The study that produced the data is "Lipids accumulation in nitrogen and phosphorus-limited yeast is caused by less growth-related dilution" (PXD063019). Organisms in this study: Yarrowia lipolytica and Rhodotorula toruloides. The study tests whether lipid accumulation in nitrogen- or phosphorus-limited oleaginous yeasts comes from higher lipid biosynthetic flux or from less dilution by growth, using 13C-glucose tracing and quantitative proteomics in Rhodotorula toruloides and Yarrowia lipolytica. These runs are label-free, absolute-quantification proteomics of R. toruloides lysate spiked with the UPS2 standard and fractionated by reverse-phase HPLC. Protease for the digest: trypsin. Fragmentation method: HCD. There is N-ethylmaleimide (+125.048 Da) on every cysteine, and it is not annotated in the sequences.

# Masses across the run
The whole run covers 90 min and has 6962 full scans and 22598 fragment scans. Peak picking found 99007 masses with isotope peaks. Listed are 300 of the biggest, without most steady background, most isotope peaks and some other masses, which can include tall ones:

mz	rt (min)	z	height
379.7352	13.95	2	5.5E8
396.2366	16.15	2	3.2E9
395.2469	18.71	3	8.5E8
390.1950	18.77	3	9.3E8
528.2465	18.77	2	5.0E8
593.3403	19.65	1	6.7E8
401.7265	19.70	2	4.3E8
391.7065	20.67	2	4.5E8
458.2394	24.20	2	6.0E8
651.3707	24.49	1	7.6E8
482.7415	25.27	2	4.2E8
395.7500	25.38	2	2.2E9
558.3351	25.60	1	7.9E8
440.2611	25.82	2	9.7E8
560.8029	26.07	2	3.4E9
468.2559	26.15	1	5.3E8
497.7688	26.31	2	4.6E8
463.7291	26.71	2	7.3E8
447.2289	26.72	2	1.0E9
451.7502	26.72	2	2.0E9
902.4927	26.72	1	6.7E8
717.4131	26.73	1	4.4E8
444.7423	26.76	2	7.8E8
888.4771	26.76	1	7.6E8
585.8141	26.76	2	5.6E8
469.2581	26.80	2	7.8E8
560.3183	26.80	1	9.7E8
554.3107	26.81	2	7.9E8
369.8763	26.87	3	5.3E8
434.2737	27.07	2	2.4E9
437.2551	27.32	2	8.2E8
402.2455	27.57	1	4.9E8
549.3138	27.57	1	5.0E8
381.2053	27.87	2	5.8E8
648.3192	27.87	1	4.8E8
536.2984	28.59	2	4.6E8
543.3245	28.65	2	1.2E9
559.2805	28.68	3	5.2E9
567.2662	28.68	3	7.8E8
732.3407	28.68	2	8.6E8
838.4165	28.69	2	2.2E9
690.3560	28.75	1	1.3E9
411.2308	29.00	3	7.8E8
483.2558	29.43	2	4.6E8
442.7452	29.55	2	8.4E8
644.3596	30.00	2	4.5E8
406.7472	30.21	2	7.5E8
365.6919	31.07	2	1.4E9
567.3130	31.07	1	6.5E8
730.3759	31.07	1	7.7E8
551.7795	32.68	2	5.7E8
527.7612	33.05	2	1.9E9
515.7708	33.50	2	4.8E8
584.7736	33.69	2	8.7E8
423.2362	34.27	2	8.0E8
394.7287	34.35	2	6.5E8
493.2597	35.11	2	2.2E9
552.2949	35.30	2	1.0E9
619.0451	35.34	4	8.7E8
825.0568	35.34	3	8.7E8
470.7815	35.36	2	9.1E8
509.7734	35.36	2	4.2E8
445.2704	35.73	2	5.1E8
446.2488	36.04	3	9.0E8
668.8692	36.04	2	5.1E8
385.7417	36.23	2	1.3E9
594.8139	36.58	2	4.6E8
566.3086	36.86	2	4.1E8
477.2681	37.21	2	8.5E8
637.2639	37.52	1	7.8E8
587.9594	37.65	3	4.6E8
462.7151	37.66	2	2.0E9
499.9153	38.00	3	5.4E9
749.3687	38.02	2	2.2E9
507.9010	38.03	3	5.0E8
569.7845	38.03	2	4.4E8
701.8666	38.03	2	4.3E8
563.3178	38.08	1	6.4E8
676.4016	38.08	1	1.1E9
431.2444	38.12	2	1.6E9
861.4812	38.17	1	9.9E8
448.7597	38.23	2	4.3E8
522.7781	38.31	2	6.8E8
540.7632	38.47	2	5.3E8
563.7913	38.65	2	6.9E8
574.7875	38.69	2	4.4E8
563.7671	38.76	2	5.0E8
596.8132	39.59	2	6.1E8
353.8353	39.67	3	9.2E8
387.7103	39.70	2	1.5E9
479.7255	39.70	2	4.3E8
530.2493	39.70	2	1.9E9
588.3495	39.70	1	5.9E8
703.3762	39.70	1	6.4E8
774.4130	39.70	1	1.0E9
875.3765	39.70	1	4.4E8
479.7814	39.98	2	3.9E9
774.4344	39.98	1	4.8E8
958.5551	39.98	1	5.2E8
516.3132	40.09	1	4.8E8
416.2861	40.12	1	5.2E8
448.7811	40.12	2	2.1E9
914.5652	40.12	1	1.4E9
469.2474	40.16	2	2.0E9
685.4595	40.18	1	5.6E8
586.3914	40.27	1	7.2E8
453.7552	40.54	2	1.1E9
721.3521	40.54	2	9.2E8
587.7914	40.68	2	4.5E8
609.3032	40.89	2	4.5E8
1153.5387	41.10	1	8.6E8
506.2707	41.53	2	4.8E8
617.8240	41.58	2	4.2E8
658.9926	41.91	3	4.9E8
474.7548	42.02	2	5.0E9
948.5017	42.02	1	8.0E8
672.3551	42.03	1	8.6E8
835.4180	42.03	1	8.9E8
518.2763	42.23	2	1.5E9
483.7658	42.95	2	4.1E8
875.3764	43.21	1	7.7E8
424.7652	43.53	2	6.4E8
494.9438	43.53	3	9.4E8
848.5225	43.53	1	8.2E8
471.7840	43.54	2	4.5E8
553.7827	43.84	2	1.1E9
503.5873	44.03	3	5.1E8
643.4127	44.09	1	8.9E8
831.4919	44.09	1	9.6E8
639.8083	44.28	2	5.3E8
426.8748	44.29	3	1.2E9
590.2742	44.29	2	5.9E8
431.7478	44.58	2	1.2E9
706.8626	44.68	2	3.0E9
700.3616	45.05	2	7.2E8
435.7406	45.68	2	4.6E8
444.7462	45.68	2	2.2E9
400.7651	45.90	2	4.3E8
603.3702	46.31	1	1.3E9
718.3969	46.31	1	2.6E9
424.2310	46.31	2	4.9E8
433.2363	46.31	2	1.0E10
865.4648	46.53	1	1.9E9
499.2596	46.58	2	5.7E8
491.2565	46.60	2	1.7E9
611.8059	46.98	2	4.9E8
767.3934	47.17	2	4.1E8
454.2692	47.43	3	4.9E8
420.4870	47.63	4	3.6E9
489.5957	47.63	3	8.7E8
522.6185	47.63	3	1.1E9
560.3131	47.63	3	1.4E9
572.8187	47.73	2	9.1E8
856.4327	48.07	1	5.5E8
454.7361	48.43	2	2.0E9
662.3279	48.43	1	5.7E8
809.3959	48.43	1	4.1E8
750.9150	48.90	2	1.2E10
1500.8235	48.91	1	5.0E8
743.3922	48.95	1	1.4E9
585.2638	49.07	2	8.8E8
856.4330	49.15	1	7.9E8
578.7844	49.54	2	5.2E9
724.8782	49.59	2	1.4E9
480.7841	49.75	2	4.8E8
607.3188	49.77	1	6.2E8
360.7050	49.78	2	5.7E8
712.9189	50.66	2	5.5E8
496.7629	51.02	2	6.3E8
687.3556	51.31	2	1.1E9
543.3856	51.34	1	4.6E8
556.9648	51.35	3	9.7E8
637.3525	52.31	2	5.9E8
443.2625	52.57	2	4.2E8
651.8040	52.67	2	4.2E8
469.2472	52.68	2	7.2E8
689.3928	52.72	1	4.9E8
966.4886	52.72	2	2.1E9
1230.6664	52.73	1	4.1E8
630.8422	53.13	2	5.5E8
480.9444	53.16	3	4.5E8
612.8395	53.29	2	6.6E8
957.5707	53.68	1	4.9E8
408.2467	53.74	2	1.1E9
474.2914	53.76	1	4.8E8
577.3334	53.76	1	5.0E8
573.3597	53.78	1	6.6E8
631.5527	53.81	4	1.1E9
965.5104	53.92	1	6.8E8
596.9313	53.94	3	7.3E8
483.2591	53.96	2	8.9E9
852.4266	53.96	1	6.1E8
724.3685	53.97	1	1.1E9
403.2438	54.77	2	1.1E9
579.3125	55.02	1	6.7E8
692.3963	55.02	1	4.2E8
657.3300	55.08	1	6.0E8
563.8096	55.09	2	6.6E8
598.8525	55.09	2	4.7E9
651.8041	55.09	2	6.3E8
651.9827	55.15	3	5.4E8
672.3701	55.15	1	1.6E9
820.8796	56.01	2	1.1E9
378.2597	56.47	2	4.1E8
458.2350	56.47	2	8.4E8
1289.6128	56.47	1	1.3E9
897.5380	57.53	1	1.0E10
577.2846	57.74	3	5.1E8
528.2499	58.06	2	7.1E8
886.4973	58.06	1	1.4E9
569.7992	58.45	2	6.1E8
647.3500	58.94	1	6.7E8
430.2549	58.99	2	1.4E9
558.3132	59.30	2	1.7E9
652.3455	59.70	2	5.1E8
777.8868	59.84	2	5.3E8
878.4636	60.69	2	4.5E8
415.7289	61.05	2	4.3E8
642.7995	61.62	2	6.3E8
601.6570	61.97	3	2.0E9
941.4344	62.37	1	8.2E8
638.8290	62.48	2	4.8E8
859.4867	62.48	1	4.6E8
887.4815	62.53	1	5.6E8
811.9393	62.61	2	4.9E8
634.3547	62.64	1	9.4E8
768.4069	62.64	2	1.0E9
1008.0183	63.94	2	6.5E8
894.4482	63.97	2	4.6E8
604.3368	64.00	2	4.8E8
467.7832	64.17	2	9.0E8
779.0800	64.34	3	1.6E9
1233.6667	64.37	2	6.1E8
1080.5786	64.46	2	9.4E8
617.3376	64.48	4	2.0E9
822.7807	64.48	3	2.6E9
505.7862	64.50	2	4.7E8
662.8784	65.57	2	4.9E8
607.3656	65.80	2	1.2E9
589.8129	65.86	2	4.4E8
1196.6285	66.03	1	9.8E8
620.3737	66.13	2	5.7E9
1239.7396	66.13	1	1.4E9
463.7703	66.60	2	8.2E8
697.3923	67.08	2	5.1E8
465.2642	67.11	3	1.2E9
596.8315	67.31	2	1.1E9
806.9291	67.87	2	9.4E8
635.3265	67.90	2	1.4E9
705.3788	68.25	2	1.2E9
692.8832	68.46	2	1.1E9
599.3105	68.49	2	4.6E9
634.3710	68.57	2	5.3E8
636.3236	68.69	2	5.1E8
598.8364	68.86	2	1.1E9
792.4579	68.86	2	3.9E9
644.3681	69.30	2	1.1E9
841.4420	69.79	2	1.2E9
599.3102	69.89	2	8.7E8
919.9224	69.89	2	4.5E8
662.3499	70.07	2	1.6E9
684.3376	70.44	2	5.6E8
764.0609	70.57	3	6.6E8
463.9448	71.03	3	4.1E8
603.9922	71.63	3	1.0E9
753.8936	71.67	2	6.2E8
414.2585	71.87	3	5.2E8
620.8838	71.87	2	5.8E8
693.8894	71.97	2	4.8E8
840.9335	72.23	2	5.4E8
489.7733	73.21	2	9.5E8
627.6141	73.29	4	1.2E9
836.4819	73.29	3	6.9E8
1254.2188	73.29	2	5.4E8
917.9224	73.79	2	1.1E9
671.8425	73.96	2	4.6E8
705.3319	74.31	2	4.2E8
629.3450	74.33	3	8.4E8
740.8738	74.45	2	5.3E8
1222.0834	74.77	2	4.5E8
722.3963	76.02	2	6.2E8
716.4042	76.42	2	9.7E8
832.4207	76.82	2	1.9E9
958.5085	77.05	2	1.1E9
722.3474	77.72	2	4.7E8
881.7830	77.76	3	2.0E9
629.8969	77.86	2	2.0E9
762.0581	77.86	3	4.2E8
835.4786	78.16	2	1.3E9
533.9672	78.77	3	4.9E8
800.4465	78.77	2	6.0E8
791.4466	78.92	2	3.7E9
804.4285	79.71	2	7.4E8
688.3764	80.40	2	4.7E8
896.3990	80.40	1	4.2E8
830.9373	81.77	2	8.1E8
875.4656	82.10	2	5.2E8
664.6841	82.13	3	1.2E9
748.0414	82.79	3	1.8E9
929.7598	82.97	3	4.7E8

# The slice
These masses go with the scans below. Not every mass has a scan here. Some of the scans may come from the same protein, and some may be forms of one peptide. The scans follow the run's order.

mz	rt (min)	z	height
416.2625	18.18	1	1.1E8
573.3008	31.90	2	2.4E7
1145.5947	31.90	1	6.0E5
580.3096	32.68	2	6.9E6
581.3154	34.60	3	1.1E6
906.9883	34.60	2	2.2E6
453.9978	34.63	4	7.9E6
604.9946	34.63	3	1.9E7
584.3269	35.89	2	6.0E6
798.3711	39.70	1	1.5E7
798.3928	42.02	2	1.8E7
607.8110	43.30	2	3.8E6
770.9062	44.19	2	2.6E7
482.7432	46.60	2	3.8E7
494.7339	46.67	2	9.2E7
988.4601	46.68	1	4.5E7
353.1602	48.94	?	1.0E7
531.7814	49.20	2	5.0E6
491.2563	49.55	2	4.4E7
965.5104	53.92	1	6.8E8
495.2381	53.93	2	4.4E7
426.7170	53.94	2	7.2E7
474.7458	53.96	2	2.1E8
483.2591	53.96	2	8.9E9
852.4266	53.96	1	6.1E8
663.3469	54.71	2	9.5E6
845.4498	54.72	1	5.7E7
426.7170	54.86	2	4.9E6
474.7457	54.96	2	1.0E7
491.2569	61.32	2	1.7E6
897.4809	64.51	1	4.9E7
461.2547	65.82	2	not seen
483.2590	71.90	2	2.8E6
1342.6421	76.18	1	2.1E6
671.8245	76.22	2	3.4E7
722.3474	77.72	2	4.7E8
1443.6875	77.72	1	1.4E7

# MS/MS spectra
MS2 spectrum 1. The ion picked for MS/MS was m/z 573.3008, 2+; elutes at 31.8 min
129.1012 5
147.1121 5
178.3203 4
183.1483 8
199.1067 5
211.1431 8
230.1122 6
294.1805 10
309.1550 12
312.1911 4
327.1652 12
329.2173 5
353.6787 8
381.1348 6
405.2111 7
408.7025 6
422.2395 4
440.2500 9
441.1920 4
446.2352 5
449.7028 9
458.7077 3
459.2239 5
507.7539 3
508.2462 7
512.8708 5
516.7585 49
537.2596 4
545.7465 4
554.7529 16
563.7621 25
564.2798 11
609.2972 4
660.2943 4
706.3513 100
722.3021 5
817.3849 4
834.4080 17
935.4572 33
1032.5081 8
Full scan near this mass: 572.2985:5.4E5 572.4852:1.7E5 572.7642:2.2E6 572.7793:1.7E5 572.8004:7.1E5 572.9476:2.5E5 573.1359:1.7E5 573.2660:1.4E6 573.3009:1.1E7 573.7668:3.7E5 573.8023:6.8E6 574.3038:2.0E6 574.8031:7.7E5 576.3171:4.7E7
Proposed sequence: LPTQPYSSPR
Probability: 0.99
Identified fragments: a2 (183.15); internal PT (199.11); b2 (211.14); internal TQ (230.11); b3-18 (294.18); internal PTQ-18 (309.16); b3 (312.19); internal PTQ (327.17); y6(2+) (353.68); y7-18(2+) (408.70); b4-18 (422.24); b4 (440.25); y4 (446.24); y8-18(2+) (459.22); y9-18(2+) (507.75); y9-17(2+) (508.25); y9(2+) (516.76); y5 (609.30); y6 (706.35); y7-17 (817.38); y7 (834.41); y8 (935.46); y9 (1032.51)

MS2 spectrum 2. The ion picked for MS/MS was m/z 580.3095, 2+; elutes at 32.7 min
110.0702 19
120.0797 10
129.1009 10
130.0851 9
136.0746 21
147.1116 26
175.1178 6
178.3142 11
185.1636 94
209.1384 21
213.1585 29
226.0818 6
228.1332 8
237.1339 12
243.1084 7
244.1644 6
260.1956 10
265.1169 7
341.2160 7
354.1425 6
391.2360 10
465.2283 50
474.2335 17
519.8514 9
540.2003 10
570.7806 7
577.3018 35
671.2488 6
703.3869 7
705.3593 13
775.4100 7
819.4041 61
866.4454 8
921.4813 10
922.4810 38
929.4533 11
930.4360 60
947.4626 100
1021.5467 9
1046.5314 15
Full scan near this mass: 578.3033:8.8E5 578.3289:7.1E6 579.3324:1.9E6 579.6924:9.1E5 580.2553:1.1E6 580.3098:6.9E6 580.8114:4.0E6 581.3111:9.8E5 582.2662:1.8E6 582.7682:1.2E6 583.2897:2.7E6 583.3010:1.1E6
Proposed sequence: LVQNQGEMLK
Probability: 0.99
Identified fragments: y1-18 (129.10); y1-17 (130.09); y1 (147.11); a2 (185.16); b2 (213.16); internal VQ (228.13); internal QN (243.11); y2 (260.20); b3 (341.22); y3 (391.24); y8-18(2+) (465.23); y8(2+) (474.23); y5 (577.30); y6 (705.36); y7 (819.40); y8-18 (929.45); y8-17 (930.44); y8 (947.46); y9 (1046.53)

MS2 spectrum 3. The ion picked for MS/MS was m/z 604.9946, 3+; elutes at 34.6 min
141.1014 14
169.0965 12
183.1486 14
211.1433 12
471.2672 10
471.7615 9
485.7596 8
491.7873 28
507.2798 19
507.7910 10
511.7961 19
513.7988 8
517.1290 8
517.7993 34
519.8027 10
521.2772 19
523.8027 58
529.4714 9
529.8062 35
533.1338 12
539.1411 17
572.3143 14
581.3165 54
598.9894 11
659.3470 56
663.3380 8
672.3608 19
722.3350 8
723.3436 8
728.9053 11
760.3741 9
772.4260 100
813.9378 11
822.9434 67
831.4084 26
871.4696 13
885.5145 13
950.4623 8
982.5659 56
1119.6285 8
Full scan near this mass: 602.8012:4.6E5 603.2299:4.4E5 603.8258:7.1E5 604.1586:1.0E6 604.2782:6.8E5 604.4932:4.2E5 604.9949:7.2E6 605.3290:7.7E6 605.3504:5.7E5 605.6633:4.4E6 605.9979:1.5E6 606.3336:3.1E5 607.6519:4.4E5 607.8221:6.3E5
Proposed sequence: APTSLHSHPLLSTAQPR
Probability: 0.99
Identified fragments: a2 (141.10); b2 (169.10); internal PL-28 (183.15); internal PL (211.14); y4 (471.27); y9(2+) (491.79); b10(2+) (521.28); y5 (572.31); y16(3+) (581.32); p-18(3+) (598.99); y6 (659.35); y12(2+) (672.36); y13(2+) (728.91); y7 (772.43); y15-18(2+) (813.94); y15(2+) (822.94); b8 (831.41); y16(2+) (871.47); y8 (885.51); y9 (982.57); y10 (1119.63)

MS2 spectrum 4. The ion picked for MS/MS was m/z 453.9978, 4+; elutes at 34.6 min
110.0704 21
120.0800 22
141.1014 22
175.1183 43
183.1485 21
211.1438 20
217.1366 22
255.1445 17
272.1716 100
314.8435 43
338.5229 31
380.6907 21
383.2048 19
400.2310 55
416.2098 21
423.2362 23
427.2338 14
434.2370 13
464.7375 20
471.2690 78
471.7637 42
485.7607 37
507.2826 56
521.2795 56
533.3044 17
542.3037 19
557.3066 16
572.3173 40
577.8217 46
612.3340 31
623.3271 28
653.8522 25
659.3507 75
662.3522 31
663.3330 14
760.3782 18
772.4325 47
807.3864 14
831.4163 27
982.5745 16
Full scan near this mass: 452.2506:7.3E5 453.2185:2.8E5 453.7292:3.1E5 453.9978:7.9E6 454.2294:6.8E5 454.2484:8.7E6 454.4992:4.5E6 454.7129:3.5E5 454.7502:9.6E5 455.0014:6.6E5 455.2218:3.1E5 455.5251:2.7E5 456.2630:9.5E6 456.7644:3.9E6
The same neutral mass as scan 3, at another charge and at about the same time. Recurring here: that scan's b8, b10(2+), y4, y5, y6, y7 and y9.
Proposed sequence: APTSLHSHPLLSTAQPR
Probability: 0.99
Identified fragments: H immonium (110.07); a2 (141.10); y1 (175.12); internal PL-28 (183.15); internal PL (211.14); y2-17 (255.14); y2 (272.17); y3-17 (383.20); y3 (400.23); b8(2+) (416.21); b9(2+) (464.74); y4 (471.27); b10(2+) (521.28); y5 (572.32); b11(2+) (577.82); b12-18(2+) (612.33); y6 (659.35); y7 (772.43); b8 (831.42); y9 (982.57)

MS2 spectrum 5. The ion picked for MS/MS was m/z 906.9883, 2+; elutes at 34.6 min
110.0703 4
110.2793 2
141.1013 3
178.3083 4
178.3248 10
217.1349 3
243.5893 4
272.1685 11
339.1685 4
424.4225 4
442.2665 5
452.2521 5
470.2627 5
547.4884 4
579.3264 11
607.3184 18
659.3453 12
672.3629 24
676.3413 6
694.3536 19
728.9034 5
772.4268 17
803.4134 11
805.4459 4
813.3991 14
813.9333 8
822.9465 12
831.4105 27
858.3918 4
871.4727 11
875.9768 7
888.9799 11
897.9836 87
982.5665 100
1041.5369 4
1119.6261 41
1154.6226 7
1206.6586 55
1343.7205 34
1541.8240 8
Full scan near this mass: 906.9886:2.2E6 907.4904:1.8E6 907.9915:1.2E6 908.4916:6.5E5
The same neutral mass as scan 4, at another charge and at about the same time. The peaks in common include that scan's b8, y2, y6, y7 and y9.
Proposed sequence: APTSLHSHPLLSTAQPR
Probability: 0.99
Identified fragments: H immonium (110.07); a2 (141.10); y2 (272.17); b4-18 (339.17); a5 (442.27); b5-18 (452.25); b5 (470.26); a6 (579.33); b6 (607.32); y6 (659.35); y12(2+) (672.36); b7-18 (676.34); b7 (694.35); y13(2+) (728.90); y7 (772.43); a8 (803.41); b8-18 (813.40); y15-18(2+) (813.93); y15(2+) (822.95); b8 (831.41); y16(2+) (871.47); p-18(2+) (897.98); y9 (982.57); b10 (1041.54); y10 (1119.63); b11 (1154.62); y11 (1206.66); y12 (1343.72); b15 (1541.82)

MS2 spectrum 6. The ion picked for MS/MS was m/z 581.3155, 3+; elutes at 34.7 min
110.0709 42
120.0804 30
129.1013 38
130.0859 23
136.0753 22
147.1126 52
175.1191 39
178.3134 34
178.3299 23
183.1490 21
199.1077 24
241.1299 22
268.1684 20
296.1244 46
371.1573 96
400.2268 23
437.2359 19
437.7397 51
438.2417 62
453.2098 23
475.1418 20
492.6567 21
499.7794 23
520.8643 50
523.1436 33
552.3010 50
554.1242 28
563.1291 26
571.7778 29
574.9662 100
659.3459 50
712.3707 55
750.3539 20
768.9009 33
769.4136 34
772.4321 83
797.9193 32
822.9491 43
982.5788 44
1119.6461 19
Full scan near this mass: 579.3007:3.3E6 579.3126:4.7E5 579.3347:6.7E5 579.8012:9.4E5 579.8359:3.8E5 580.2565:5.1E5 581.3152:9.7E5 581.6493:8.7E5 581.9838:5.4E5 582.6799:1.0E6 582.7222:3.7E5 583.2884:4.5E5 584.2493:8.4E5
Relative to scan 3, this peptide measures about 71.04 Da lighter. Shared peaks include scan 3's y6, y7, y9, y10 and y15(2+). Shifted by that mass: scan 3's y4 to 400.23 (y3 here).
Proposed sequence: PTSLHSHPLLSTAQPR
Probability: 0.99
Identified fragments: H immonium (110.07); y1 (175.12); b2 (199.11); y3 (400.23); y6 (659.35); y7 (772.43); y15(2+) (822.95); y9 (982.58); y10 (1119.65)

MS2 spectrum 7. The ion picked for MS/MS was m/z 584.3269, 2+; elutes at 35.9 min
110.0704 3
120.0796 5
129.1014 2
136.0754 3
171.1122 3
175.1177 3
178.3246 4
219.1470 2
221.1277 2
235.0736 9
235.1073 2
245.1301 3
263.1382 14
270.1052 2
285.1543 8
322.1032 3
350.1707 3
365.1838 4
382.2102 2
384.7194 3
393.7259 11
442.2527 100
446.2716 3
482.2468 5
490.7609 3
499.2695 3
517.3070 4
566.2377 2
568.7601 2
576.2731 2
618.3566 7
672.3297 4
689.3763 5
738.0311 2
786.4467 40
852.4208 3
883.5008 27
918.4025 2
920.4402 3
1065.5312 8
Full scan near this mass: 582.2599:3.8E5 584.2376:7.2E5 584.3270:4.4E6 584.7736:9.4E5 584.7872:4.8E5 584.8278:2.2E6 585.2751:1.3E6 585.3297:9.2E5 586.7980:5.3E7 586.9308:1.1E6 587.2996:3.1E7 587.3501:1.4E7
Proposed sequence: LGNPPATASIAR
Probability: 0.99
Identified fragments: b2 (171.11); y1 (175.12); b3 (285.15); b4-17 (365.18); b4 (382.21); y8-18(2+) (384.72); y8(2+) (393.73); y9(2+) (442.25); y4 (446.27); y10-17(2+) (490.76); y10(2+) (499.27); y5 (517.31); y6 (618.36); y8 (786.45); y9 (883.50)

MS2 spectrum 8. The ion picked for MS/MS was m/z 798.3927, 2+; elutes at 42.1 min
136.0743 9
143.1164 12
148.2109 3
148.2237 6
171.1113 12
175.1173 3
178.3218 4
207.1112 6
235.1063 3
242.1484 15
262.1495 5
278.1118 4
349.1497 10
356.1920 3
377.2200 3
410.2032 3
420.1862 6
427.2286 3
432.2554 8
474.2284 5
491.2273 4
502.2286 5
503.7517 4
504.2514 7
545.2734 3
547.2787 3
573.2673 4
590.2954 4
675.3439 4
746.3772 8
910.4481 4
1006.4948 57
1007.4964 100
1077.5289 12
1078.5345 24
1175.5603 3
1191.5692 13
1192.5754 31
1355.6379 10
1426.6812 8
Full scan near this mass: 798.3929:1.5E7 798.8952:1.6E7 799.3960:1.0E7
Proposed sequence: AVAYNAPYAQDAVSR
Probability: 0.99
Identified fragments: Y immonium (136.07); a2 (143.12); b2 (171.11); y1 (175.12); internal AY-28 (207.11); internal AY (235.11); b3 (242.15); y2 (262.15); internal YN (278.11); internal AYN (349.15); internal AYNA (420.19); y4 (432.26); b5-17 (502.23); y9(2+) (503.75); y5 (547.28); b6-17 (573.27); b6 (590.30); y6 (675.34); y7 (746.38); y9 (1006.49); y10 (1077.53); y11 (1191.57)

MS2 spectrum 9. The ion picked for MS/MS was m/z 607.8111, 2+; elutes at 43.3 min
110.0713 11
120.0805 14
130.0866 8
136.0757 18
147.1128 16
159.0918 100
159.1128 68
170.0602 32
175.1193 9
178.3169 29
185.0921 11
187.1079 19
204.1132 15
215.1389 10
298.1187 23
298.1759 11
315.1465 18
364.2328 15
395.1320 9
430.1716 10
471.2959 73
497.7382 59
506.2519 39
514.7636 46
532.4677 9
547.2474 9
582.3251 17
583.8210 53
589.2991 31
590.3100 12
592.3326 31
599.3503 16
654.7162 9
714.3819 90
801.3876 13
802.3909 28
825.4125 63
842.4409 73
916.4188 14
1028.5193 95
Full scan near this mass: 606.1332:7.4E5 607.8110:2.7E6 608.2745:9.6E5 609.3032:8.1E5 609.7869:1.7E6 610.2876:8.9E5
Proposed sequence: SVWQDQPGGLK
Probability: 0.99
Identified fragments: y1-17 (130.09); y1 (147.11); W immonium (159.09); a2 (159.11); b2 (187.11); internal WQ (315.15); internal WQD (430.17); y5 (471.30); y9-17(2+) (506.25); y9(2+) (514.76); y6-17 (582.33); y6 (599.35); y7 (714.38); y8-17 (825.41); y8 (842.44); y9 (1028.52)

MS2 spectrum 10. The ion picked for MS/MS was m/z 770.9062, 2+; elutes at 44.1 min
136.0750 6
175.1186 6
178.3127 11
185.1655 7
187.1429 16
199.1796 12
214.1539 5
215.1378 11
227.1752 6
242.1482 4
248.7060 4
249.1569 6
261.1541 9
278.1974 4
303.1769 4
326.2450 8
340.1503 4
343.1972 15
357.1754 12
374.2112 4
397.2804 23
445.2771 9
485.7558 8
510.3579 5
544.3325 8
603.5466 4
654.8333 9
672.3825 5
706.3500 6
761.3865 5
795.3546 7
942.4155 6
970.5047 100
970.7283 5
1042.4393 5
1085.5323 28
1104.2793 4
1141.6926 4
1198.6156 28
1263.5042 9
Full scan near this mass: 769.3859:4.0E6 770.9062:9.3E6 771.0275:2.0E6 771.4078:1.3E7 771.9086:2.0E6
Proposed sequence: TLQLDPSNQAVAQR
Probability: 0.99
Identified fragments: y1 (175.12); a2 (187.14); internal LQ-28 (214.15); b2 (215.14); internal LQ (242.15); y2 (303.18); b3 (343.20); internal QLD (357.18); y3 (374.21); y9(2+) (485.76); y12-18(2+) (654.83); y6 (672.38); y9 (970.50); y10 (1085.53); y11 (1198.62)

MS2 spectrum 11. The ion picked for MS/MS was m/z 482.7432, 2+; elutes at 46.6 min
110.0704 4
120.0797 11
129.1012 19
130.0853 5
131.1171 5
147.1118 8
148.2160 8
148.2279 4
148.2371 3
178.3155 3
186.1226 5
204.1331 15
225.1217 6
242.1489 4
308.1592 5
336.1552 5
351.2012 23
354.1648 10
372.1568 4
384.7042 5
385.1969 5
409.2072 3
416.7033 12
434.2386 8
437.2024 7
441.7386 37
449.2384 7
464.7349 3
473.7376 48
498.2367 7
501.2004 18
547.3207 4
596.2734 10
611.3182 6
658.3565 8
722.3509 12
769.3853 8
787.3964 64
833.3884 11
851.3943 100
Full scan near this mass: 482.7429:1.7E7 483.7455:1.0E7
Proposed sequence: LQ(-17.03)ELM(+15.99)FGK
Probability: 0.75
Identified fragments: F immonium (120.08); y1-18 (129.10); y1-17 (130.09); y1 (147.11); y2-18 (186.12); y2 (204.13); b2 (225.12); b3-18 (336.16); y3 (351.20); b3 (354.16); y4-64 (434.24); b4-18 (449.24); p-18(2+) (473.74); y4 (498.24); internal Q(-17.03)ELM(+15.99) (501.20); y5-64 (547.32); b5-18 (596.27); y5 (611.32); y6-18 (722.35); y7-64 (787.40); y7-18 (833.39); y7 (851.39)

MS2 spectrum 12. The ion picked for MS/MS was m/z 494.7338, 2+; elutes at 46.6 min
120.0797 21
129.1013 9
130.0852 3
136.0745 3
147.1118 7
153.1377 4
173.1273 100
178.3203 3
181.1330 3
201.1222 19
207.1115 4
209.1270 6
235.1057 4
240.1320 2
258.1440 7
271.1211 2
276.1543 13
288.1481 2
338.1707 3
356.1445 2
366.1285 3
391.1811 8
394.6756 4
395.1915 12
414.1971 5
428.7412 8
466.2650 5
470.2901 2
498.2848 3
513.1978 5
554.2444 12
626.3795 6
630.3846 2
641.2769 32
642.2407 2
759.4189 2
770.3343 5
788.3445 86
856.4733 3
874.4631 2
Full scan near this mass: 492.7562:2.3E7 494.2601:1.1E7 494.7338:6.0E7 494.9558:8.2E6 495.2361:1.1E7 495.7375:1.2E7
Proposed sequence: SLFSYDQ(+0.98)K
Probability: 0.99
Identified fragments: F immonium (120.08); y1-18 (129.10); y1-17 (130.09); Y immonium (136.07); y1 (147.11); a2 (173.13); b2 (201.12); internal FS-28 (207.11); internal FS (235.11); y2-18 (258.14); y2 (276.15); internal SYD (366.13); y3 (391.18); y6(2+) (394.68); internal FSYD (513.20); y4 (554.24); y5 (641.28); y6-18 (770.33); y6 (788.34)

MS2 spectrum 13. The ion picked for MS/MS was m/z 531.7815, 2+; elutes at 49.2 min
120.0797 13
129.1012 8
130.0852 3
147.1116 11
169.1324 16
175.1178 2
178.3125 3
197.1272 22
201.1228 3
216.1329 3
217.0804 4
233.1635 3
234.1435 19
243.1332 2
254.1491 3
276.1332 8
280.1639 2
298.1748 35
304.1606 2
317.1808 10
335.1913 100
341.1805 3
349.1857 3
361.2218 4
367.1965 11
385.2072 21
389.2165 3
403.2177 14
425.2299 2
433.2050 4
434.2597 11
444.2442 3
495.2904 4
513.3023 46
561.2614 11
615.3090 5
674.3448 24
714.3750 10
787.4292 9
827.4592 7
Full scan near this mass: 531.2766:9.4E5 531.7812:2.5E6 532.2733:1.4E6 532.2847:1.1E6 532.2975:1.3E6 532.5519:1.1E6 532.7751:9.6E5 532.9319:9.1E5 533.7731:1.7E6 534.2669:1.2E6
Proposed sequence: AGFILQEER
Probability: 0.99
Identified fragments: F immonium (120.08); y1 (175.12); b3 (276.13); y2 (304.16); a4 (361.22); b4 (389.22); y3 (433.21); y4 (561.26); y5 (674.34); y6 (787.43)

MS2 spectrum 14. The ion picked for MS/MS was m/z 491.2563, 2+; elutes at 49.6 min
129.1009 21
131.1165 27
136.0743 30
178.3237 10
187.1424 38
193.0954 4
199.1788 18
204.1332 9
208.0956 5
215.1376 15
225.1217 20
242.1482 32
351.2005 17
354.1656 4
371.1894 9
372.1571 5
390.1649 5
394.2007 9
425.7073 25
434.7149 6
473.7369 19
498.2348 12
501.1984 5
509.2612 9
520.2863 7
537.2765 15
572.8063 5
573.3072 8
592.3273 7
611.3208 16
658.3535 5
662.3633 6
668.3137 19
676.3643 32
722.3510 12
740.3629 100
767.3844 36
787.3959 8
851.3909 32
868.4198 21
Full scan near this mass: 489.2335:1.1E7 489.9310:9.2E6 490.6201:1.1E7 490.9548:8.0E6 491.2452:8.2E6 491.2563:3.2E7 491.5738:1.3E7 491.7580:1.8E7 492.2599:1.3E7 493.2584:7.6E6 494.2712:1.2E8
Proposed sequence: LQELM(+15.99)FGK
Probability: 0.99
Identified fragments: y1-18 (129.10); y2 (204.13); b2-17 (225.12); b2 (242.15); y3 (351.20); b3-17 (354.17); b3 (371.19); internal ELM(+15.99)-18 (372.16); internal ELM(+15.99) (390.16); y7-18(2+) (425.71); y7(2+) (434.71); y4 (498.23); y5 (611.32); y6-64 (676.36); y6-18 (722.35); y6 (740.36); y7-17 (851.39); y7 (868.42)

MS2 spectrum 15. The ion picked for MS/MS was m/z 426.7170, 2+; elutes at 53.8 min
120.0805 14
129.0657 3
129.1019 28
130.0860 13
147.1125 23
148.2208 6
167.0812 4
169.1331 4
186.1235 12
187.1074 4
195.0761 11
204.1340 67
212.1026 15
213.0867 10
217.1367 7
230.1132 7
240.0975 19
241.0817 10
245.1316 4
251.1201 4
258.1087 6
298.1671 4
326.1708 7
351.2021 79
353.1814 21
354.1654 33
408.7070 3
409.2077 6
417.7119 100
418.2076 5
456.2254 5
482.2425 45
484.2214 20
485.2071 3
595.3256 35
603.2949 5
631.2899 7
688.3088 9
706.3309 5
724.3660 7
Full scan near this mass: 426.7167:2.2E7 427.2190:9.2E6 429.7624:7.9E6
Against scan 14, this peptide measures about 129.08 Da lighter. Shared peaks include that scan's y2 and y3. Shifted by that mass: that scan's y5 to 482.24 (y4 here).
Proposed sequence: QELMFGK
Probability: 0.99
Identified fragments: F immonium (120.08); y1-18 (129.10); y1-17 (130.09); y1 (147.11); y2-18 (186.12); y2-17 (187.11); y2 (204.13); internal LM-28 (217.14); a2 (230.11); b2-18 (240.10); b2-17 (241.08); internal LM (245.13); b2 (258.11); y5(2+) (298.17); y3 (351.20); b3-18 (353.18); b3-17 (354.17); p-18(2+) (417.71); p-17(2+) (418.21); y4 (482.24); b4-18 (484.22); b4-17 (485.21); y5 (595.33); b5-18 (631.29); b6-18 (688.31); y6 (724.37)

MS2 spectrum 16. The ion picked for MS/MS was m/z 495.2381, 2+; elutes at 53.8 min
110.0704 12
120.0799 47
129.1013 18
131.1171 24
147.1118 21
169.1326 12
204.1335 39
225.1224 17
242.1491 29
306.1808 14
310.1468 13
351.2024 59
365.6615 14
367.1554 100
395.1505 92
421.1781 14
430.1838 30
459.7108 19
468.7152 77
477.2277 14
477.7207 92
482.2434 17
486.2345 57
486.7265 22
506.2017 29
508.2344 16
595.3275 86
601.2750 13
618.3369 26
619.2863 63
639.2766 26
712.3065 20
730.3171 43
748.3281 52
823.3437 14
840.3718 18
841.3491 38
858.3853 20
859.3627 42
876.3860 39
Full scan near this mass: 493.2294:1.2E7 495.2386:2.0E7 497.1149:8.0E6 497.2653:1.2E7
Against scan 14, the neutral mass is about 7.96 Da heavier. Shared peaks include that scan's b2, y2 and y3. Shifted by that mass: scan 14's y6 to 748.33, y7 to 876.39.
Proposed sequence: LQELMFGK plus an aluminium ion in place of three protons (+23.958 Da), site not determined
Probability: 0.90
Identified fragments: F immonium (120.08); y1-18 (129.10); y1 (147.11); y2 (204.13); b2-17 (225.12); b2 (242.15); y3 (351.20); y6-18(2+) (365.66); a3 (367.16); b3 (395.15); y7-17(2+) (430.18); y4 (482.24); p-18(2+) (486.23); p-17(2+) (486.73); b4 (508.23); y5 (595.33); b5 (639.28); y6-18 (730.32); y6 (748.33); y7-17 (859.36); y7 (876.39)

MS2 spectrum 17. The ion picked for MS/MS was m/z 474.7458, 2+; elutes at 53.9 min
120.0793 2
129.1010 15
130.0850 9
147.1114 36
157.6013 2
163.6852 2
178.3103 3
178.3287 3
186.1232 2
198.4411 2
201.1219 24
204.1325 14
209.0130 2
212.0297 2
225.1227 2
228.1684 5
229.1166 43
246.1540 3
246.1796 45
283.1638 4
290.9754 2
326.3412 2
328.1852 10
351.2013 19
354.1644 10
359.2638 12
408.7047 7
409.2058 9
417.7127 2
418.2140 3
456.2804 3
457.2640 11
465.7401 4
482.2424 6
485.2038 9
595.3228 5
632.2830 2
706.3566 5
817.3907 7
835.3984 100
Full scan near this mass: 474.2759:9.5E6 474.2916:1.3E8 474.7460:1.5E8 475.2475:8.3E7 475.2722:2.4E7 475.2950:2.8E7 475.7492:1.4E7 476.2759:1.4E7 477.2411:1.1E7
Compared with scan 14, this peptide measures about 33.02 Da lighter. The peaks in common include that scan's y2 and y3. Shifted by that mass: that scan's y7 to 835.40.
Proposed sequence: LQ(-17.03)ELMFGK
Probability: 0.75
Identified fragments: F immonium (120.08); y1-18 (129.10); y1-17 (130.09); y1 (147.11); y2-18 (186.12); y2 (204.13); b2 (225.12); y3 (351.20); b3 (354.16); p-18(2+) (465.74); y4 (482.24); internal Q(-17.03)ELM (485.20); y5 (595.32); y6-18 (706.36); y7-18 (817.39); y7 (835.40)

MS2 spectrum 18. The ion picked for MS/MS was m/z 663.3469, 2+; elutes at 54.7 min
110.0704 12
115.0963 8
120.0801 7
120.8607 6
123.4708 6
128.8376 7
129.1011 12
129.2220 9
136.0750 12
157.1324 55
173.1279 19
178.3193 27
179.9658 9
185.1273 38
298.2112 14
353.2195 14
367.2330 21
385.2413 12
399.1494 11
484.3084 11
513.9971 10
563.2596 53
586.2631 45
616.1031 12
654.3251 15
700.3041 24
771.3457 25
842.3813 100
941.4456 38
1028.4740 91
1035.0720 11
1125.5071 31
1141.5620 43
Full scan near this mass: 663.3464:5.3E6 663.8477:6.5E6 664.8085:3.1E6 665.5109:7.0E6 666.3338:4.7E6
Proposed sequence: AILSVAANPNCK
Probability: 0.99
Identified fragments: y1-18 (129.10); a2 (157.13); b2 (185.13); b3 (298.21); b4-18 (367.23); b4 (385.24); b5 (484.31); y4 (586.26); y5 (700.30); y6 (771.35); y7 (842.38); y8 (941.45); y9 (1028.47); y10 (1141.56)

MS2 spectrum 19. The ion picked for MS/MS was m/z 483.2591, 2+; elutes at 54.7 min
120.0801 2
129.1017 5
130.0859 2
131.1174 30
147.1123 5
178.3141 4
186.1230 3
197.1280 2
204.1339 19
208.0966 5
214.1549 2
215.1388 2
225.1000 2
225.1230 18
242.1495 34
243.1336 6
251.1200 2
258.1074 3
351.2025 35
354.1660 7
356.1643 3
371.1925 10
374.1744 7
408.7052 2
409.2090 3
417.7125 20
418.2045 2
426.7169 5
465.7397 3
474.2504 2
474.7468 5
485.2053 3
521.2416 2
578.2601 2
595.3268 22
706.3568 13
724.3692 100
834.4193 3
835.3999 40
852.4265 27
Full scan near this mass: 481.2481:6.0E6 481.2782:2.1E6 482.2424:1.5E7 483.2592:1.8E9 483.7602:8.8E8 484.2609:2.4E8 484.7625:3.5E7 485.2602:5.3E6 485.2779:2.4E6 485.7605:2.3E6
Compared with scan 14, this peptide measures about 15.99 Da lighter. The peaks in common include scan 14's b2, b3, y2 and y3. Shifted by that mass, divided by the ion's charge: scan 14's y5 to 595.33, y6 to 724.37, y7 to 852.43, y7(2+) to 426.72.
Proposed sequence: LQELMFGK
Probability: 0.99
Identified fragments: F immonium (120.08); y1-18 (129.10); y1-17 (130.09); y1 (147.11); y2-18 (186.12); y2 (204.13); a2 (214.15); internal EL-28 (215.14); b2-17 (225.12); b2 (242.15); internal EL (243.13); internal QE (258.11); y3 (351.20); b3-17 (354.17); internal ELM-18 (356.16); b3 (371.19); internal ELM (374.17); y7-18(2+) (417.71); y7-17(2+) (418.20); y7(2+) (426.72); p-18(2+) (474.25); p-17(2+) (474.75); internal ELMF (521.24); y5 (595.33); y6-18 (706.36); y6 (724.37); y7-18 (834.42); y7-17 (835.40); y7 (852.43)

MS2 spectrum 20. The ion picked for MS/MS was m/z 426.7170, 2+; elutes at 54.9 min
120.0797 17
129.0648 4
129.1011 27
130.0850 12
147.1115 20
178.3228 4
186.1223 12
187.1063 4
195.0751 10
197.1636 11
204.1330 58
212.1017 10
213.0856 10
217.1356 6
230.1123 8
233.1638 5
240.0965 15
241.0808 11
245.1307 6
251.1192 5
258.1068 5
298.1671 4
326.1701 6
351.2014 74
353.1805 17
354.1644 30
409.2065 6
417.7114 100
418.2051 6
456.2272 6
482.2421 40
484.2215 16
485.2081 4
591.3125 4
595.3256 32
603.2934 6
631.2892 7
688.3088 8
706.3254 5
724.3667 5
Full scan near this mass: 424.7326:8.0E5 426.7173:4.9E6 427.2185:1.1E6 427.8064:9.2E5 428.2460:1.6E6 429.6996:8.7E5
The same precursor as scan 15. Recurring here: scan 15's b2, y1, y2, y3, y4, y5, y5(2+) and y6.
Proposed sequence: QELMFGK
Probability: 0.99
Identified fragments: F immonium (120.08); y1-18 (129.10); y1-17 (130.09); y1 (147.11); y2-18 (186.12); y2-17 (187.11); y2 (204.13); internal LM-28 (217.14); a2 (230.11); b2-18 (240.10); b2-17 (241.08); internal LM (245.13); b2 (258.11); y5(2+) (298.17); y3 (351.20); b3-18 (353.18); b3-17 (354.16); p-18(2+) (417.71); p-17(2+) (418.21); y4 (482.24); b4-18 (484.22); b4-17 (485.21); y5 (595.33); b5-18 (631.29); b6-18 (688.31); b6 (706.33); y6 (724.37)

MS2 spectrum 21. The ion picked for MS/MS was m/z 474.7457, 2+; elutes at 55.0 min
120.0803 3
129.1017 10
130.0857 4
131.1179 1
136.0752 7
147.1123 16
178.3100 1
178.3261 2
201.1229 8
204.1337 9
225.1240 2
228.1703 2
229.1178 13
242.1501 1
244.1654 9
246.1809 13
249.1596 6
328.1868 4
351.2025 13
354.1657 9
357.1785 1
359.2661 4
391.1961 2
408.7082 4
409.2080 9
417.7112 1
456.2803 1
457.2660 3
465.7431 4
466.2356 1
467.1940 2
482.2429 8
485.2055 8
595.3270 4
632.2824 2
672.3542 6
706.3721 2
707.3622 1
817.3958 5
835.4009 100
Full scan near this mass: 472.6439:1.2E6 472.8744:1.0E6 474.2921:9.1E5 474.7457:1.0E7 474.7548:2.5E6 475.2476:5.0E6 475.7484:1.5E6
Against scan 19, the neutral mass is about 17.03 Da lighter. Shared peaks include that scan's y1, y2, y3 and y5. Shifted by that mass: scan 19's b2 to 225.12, b3 to 354.17, y7 to 835.40.
Proposed sequence: LQ(-17.03)ELMFGK
Probability: 0.60
Identified fragments: F immonium (120.08); y1-18 (129.10); y1-17 (130.09); y1 (147.11); y2 (204.13); b2 (225.12); y3 (351.20); b3 (354.17); p-18(2+) (465.74); p-17(2+) (466.24); y4 (482.24); internal Q(-17.03)ELM (485.21); y5 (595.33); y7-18 (817.40); y7 (835.40)

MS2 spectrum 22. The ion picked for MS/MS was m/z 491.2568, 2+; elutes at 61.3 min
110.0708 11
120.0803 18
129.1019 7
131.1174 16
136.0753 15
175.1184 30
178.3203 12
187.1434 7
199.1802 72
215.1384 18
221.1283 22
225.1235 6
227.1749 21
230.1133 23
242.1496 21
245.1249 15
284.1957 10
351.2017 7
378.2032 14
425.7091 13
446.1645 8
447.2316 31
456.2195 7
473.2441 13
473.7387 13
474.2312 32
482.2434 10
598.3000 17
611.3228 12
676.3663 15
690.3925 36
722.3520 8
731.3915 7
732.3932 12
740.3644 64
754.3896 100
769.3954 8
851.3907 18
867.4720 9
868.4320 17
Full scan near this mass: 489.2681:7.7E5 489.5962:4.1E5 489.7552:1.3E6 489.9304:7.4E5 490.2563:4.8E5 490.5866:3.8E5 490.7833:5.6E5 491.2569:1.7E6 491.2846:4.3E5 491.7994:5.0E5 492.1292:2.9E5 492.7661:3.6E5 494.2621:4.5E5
Same precursor as scan 14, but 12 min later. Recurring here: that scan's b2, y3, y5, y6 and y7.
Proposed sequence: LQELM(+15.99)FGK
Probability: 0.99
Identified fragments: F immonium (120.08); y1-18 (129.10); b2-17 (225.12); b2 (242.15); y3 (351.20); y7-18(2+) (425.71); y5 (611.32); y6-64 (676.37); y6-18 (722.35); y6 (740.36); y7-17 (851.39); y7 (868.43)

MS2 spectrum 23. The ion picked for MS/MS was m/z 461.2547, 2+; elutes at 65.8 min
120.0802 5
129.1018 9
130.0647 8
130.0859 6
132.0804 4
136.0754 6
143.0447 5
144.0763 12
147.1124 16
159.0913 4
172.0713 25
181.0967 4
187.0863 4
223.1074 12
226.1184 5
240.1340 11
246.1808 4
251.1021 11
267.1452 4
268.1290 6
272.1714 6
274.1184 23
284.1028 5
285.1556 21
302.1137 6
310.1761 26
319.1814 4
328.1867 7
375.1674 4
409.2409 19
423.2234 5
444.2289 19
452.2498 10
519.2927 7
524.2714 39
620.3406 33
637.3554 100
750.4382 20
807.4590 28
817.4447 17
Proposed sequence: NGLLDVYK
Probability: 0.99
Identified fragments: y1-18 (129.10); y1-17 (130.09); Y immonium (136.08); a2 (144.08); y1 (147.11); b2 (172.07); b3-18 (267.15); b3-17 (268.13); b3 (285.16); y2 (310.18); y5(2+) (319.18); internal LDV (328.19); y3 (409.24); p-18(2+) (452.25); y4 (524.27); y5 (637.36); y6 (750.44); y7 (807.46)

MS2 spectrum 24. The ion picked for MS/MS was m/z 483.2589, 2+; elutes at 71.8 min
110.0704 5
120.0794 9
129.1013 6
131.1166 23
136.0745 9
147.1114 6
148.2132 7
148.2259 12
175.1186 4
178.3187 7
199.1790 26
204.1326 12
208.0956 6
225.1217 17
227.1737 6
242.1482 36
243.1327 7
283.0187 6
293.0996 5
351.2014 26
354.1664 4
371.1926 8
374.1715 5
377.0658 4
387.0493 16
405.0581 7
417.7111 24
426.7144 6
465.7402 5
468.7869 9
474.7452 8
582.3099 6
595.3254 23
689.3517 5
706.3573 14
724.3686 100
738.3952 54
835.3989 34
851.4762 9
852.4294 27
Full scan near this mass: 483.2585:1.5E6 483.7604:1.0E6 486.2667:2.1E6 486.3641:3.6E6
The same precursor as scan 19, but 17 min later. Shared peaks include scan 19's b3, y1, y2, y3, y5, y6, y7 and y7(2+).
Proposed sequence: LQELMFGK
Probability: 0.99
Identified fragments: F immonium (120.08); y1-18 (129.10); y1 (147.11); y2 (204.13); b2-17 (225.12); b2 (242.15); internal EL (243.13); y3 (351.20); b3-17 (354.17); b3 (371.19); internal ELM (374.17); y7-18(2+) (417.71); y7(2+) (426.71); p-17(2+) (474.75); y5 (595.33); y6-18 (706.36); y6 (724.37); y7-17 (835.40); y7 (852.43)

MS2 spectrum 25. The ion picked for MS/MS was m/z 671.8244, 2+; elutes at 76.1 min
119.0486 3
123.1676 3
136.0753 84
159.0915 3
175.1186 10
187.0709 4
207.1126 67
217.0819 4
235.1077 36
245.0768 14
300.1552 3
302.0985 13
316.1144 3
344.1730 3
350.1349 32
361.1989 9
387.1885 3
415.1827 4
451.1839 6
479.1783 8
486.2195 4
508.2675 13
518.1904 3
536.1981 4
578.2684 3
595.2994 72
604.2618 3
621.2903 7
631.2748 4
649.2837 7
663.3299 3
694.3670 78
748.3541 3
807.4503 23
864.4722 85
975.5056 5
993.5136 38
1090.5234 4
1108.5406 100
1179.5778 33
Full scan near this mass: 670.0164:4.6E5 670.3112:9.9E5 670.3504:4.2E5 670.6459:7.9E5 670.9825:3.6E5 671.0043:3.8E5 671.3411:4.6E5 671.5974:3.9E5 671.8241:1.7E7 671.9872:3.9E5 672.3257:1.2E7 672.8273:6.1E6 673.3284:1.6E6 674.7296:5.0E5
Proposed sequence: YADEGLVSFWR
Probability: 0.99
Identified fragments: Y immonium (136.08); W immonium (159.09); y1 (175.12); internal AD (187.07); a2 (207.11); internal DE-28 (217.08); b2 (235.11); internal DE (245.08); internal EGL (300.16); internal DEG (302.10); internal ADE (316.11); y2-17 (344.17); b3 (350.13); y2 (361.20); internal DEGL (415.18); a4 (451.18); b4 (479.18); y3 (508.27); b5-18 (518.19); b5 (536.20); y4-17 (578.27); y4 (595.30); a6 (621.29); b6-18 (631.27); b6 (649.28); y5 (694.37); b7 (748.35); y6 (807.45); y7 (864.47); y8-18 (975.51); y8 (993.51); y9-18 (1090.52); y9 (1108.54); y10 (1179.58)

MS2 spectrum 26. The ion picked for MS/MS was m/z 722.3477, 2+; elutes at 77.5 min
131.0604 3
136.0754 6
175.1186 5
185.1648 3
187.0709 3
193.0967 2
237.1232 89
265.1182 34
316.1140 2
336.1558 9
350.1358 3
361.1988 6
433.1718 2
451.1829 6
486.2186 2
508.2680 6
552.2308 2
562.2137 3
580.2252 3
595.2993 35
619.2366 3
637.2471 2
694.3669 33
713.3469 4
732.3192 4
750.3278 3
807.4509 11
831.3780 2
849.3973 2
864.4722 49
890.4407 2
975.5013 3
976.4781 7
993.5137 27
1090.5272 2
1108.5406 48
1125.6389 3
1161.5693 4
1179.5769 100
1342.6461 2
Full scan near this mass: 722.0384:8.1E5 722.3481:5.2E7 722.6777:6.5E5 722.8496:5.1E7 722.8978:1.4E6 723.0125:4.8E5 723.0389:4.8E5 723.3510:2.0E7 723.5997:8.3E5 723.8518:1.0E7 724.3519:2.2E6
Against scan 25, the neutral mass is about 101.05 Da heavier. Recurring here: that scan's y3, y4, y5, y6, y7, y8, y9 and y10. Moved by the same mass: that scan's b2 to 336.16 (b3 here), b3 to 451.18 (b4 here), b4 to 580.23 (b5 here), b5 to 637.25 (b6 here), b6 to 750.33 (b7 here).
Proposed sequence: TYADEGLVSFWR
Probability: 0.99
Identified fragments: Y immonium (136.08); y1 (175.12); internal AD (187.07); a2 (237.12); b2 (265.12); internal ADE (316.11); b3 (336.16); internal YAD (350.14); y2 (361.20); b4-18 (433.17); b4 (451.18); y3 (508.27); a5 (552.23); b5-18 (562.21); b5 (580.23); y4 (595.30); b6-18 (619.24); b6 (637.25); y5 (694.37); p-18(2+) (713.35); b7-18 (732.32); b7 (750.33); y6 (807.45); b8 (849.40); y7 (864.47); y8-18 (975.50); y8 (993.51); y9-18 (1090.53); y9 (1108.54); y10-18 (1161.57); y10 (1179.58); y11 (1342.65)

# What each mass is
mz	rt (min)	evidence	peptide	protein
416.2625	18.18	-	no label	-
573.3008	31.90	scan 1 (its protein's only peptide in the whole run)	LPTQPYSSPR	Alpha/Beta hydrolase fold (A0A2S9ZWW3) (rests on one peptide)
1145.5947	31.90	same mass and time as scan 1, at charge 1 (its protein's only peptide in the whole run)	LPTQPYSSPR	Alpha/Beta hydrolase fold (A0A2S9ZWW3) (rests on one peptide)
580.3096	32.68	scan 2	LVQNQGEMLK	ADP/ATP translocase (A0A511KP11)
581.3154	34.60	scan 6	PTSLHSHPLLSTAQPR	Ribosome biogenesis protein NOP53 (A0A511K6M2)
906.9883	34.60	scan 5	APTSLHSHPLLSTAQPR	Ribosome biogenesis protein NOP53 (A0A511K6M2)
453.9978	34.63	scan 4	APTSLHSHPLLSTAQPR	Ribosome biogenesis protein NOP53 (A0A511K6M2)
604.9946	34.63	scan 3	APTSLHSHPLLSTAQPR	Ribosome biogenesis protein NOP53 (A0A511K6M2)
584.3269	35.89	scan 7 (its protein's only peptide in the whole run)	LGNPPATASIAR	BY PROTMAP: gi|647399248|emb|CDR43813.1| RHTO0S08e06194g1_1 [Rhodosporidium toruloides] (A0A0K3CDV5) (rests on one peptide)
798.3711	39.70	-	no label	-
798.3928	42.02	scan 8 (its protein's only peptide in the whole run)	AVAYNAPYAQDAVSR	Iron-containing alcohol dehydrogenase (A0A2T0AFU9) (rests on one peptide)
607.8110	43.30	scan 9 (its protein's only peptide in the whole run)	SVWQDQPGGLK	FGENESH: predicted gene_5.579 protein (A0A0K3CE14) (rests on one peptide)
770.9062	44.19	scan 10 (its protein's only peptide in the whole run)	TLQLDPSNQAVAQR	FGENESH: predicted gene_6.66 protein (A0A0K3CEE3) (rests on one peptide)
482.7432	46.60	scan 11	LQ(-17.03)ELM(+15.99)FGK (uncertain)	ADP/ATP translocase (A0A511KP11), if the peptide is right
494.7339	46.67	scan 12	SLFSYDQ(+0.98)K	ADP/ATP translocase (A0A511KP11)
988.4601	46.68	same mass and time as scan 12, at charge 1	SLFSYDQ(+0.98)K	ADP/ATP translocase (A0A511KP11)
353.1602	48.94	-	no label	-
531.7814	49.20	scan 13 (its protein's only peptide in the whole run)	AGFILQEER	Nucleotide-diphospho-sugar transferase (A0A2T0A0V1) (rests on one peptide)
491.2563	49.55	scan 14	LQELM(+15.99)FGK	ADP/ATP translocase (A0A511KP11)
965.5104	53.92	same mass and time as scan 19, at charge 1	LQELMFGK	ADP/ATP translocase (A0A511KP11)
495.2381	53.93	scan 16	LQELMFGK with an aluminium ion in place of three protons (+23.958 Da); the site is not settled	ADP/ATP translocase (A0A511KP11)
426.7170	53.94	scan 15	QELMFGK	ADP/ATP translocase (A0A511KP11)
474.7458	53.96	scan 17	LQ(-17.03)ELMFGK (uncertain)	ADP/ATP translocase (A0A511KP11), if the peptide is right
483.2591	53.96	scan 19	LQELMFGK	ADP/ATP translocase (A0A511KP11)
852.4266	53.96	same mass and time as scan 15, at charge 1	QELMFGK	ADP/ATP translocase (A0A511KP11)
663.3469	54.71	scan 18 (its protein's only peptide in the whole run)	AILSVAANPNCK	Mitochondrial inner membrane protease ATP23 (A0A2T0AIU9) (rests on one peptide)
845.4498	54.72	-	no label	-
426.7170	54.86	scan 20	QELMFGK	ADP/ATP translocase (A0A511KP11)
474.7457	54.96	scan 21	LQ(-17.03)ELMFGK (uncertain)	ADP/ATP translocase (A0A511KP11), if the peptide is right
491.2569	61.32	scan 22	LQELM(+15.99)FGK	ADP/ATP translocase (A0A511KP11)
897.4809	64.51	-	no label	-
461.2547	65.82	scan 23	NGLLDVYK	ADP/ATP translocase (A0A511KP11)
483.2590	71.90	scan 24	LQELMFGK	ADP/ATP translocase (A0A511KP11)
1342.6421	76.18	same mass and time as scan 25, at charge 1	YADEGLVSFWR	ADP/ATP translocase (A0A511KP11)
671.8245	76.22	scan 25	YADEGLVSFWR	ADP/ATP translocase (A0A511KP11)
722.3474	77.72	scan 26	TYADEGLVSFWR	ADP/ATP translocase (A0A511KP11)
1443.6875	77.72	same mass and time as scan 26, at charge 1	TYADEGLVSFWR	ADP/ATP translocase (A0A511KP11)

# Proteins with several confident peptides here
- Scans 2, 12, 14, 15, 16, 19, 20, 22, 23, 24, 25 and 26: 7 peptides of ADP/ATP translocase (Rt10032_c19g6129, A0A511KP11). These scans cover residues 38-47, 65-76, 101-108, 161-168 and 298-305 of its 312 residues. Scans 11, 17 and 21 may belong here too.
- Scans 3, 4, 5 and 6: 2 peptides of Ribosome biogenesis protein NOP53 (Rt10032_c01g0018, A0A511K6M2). These scans cover residues 180-196 of its 451 residues.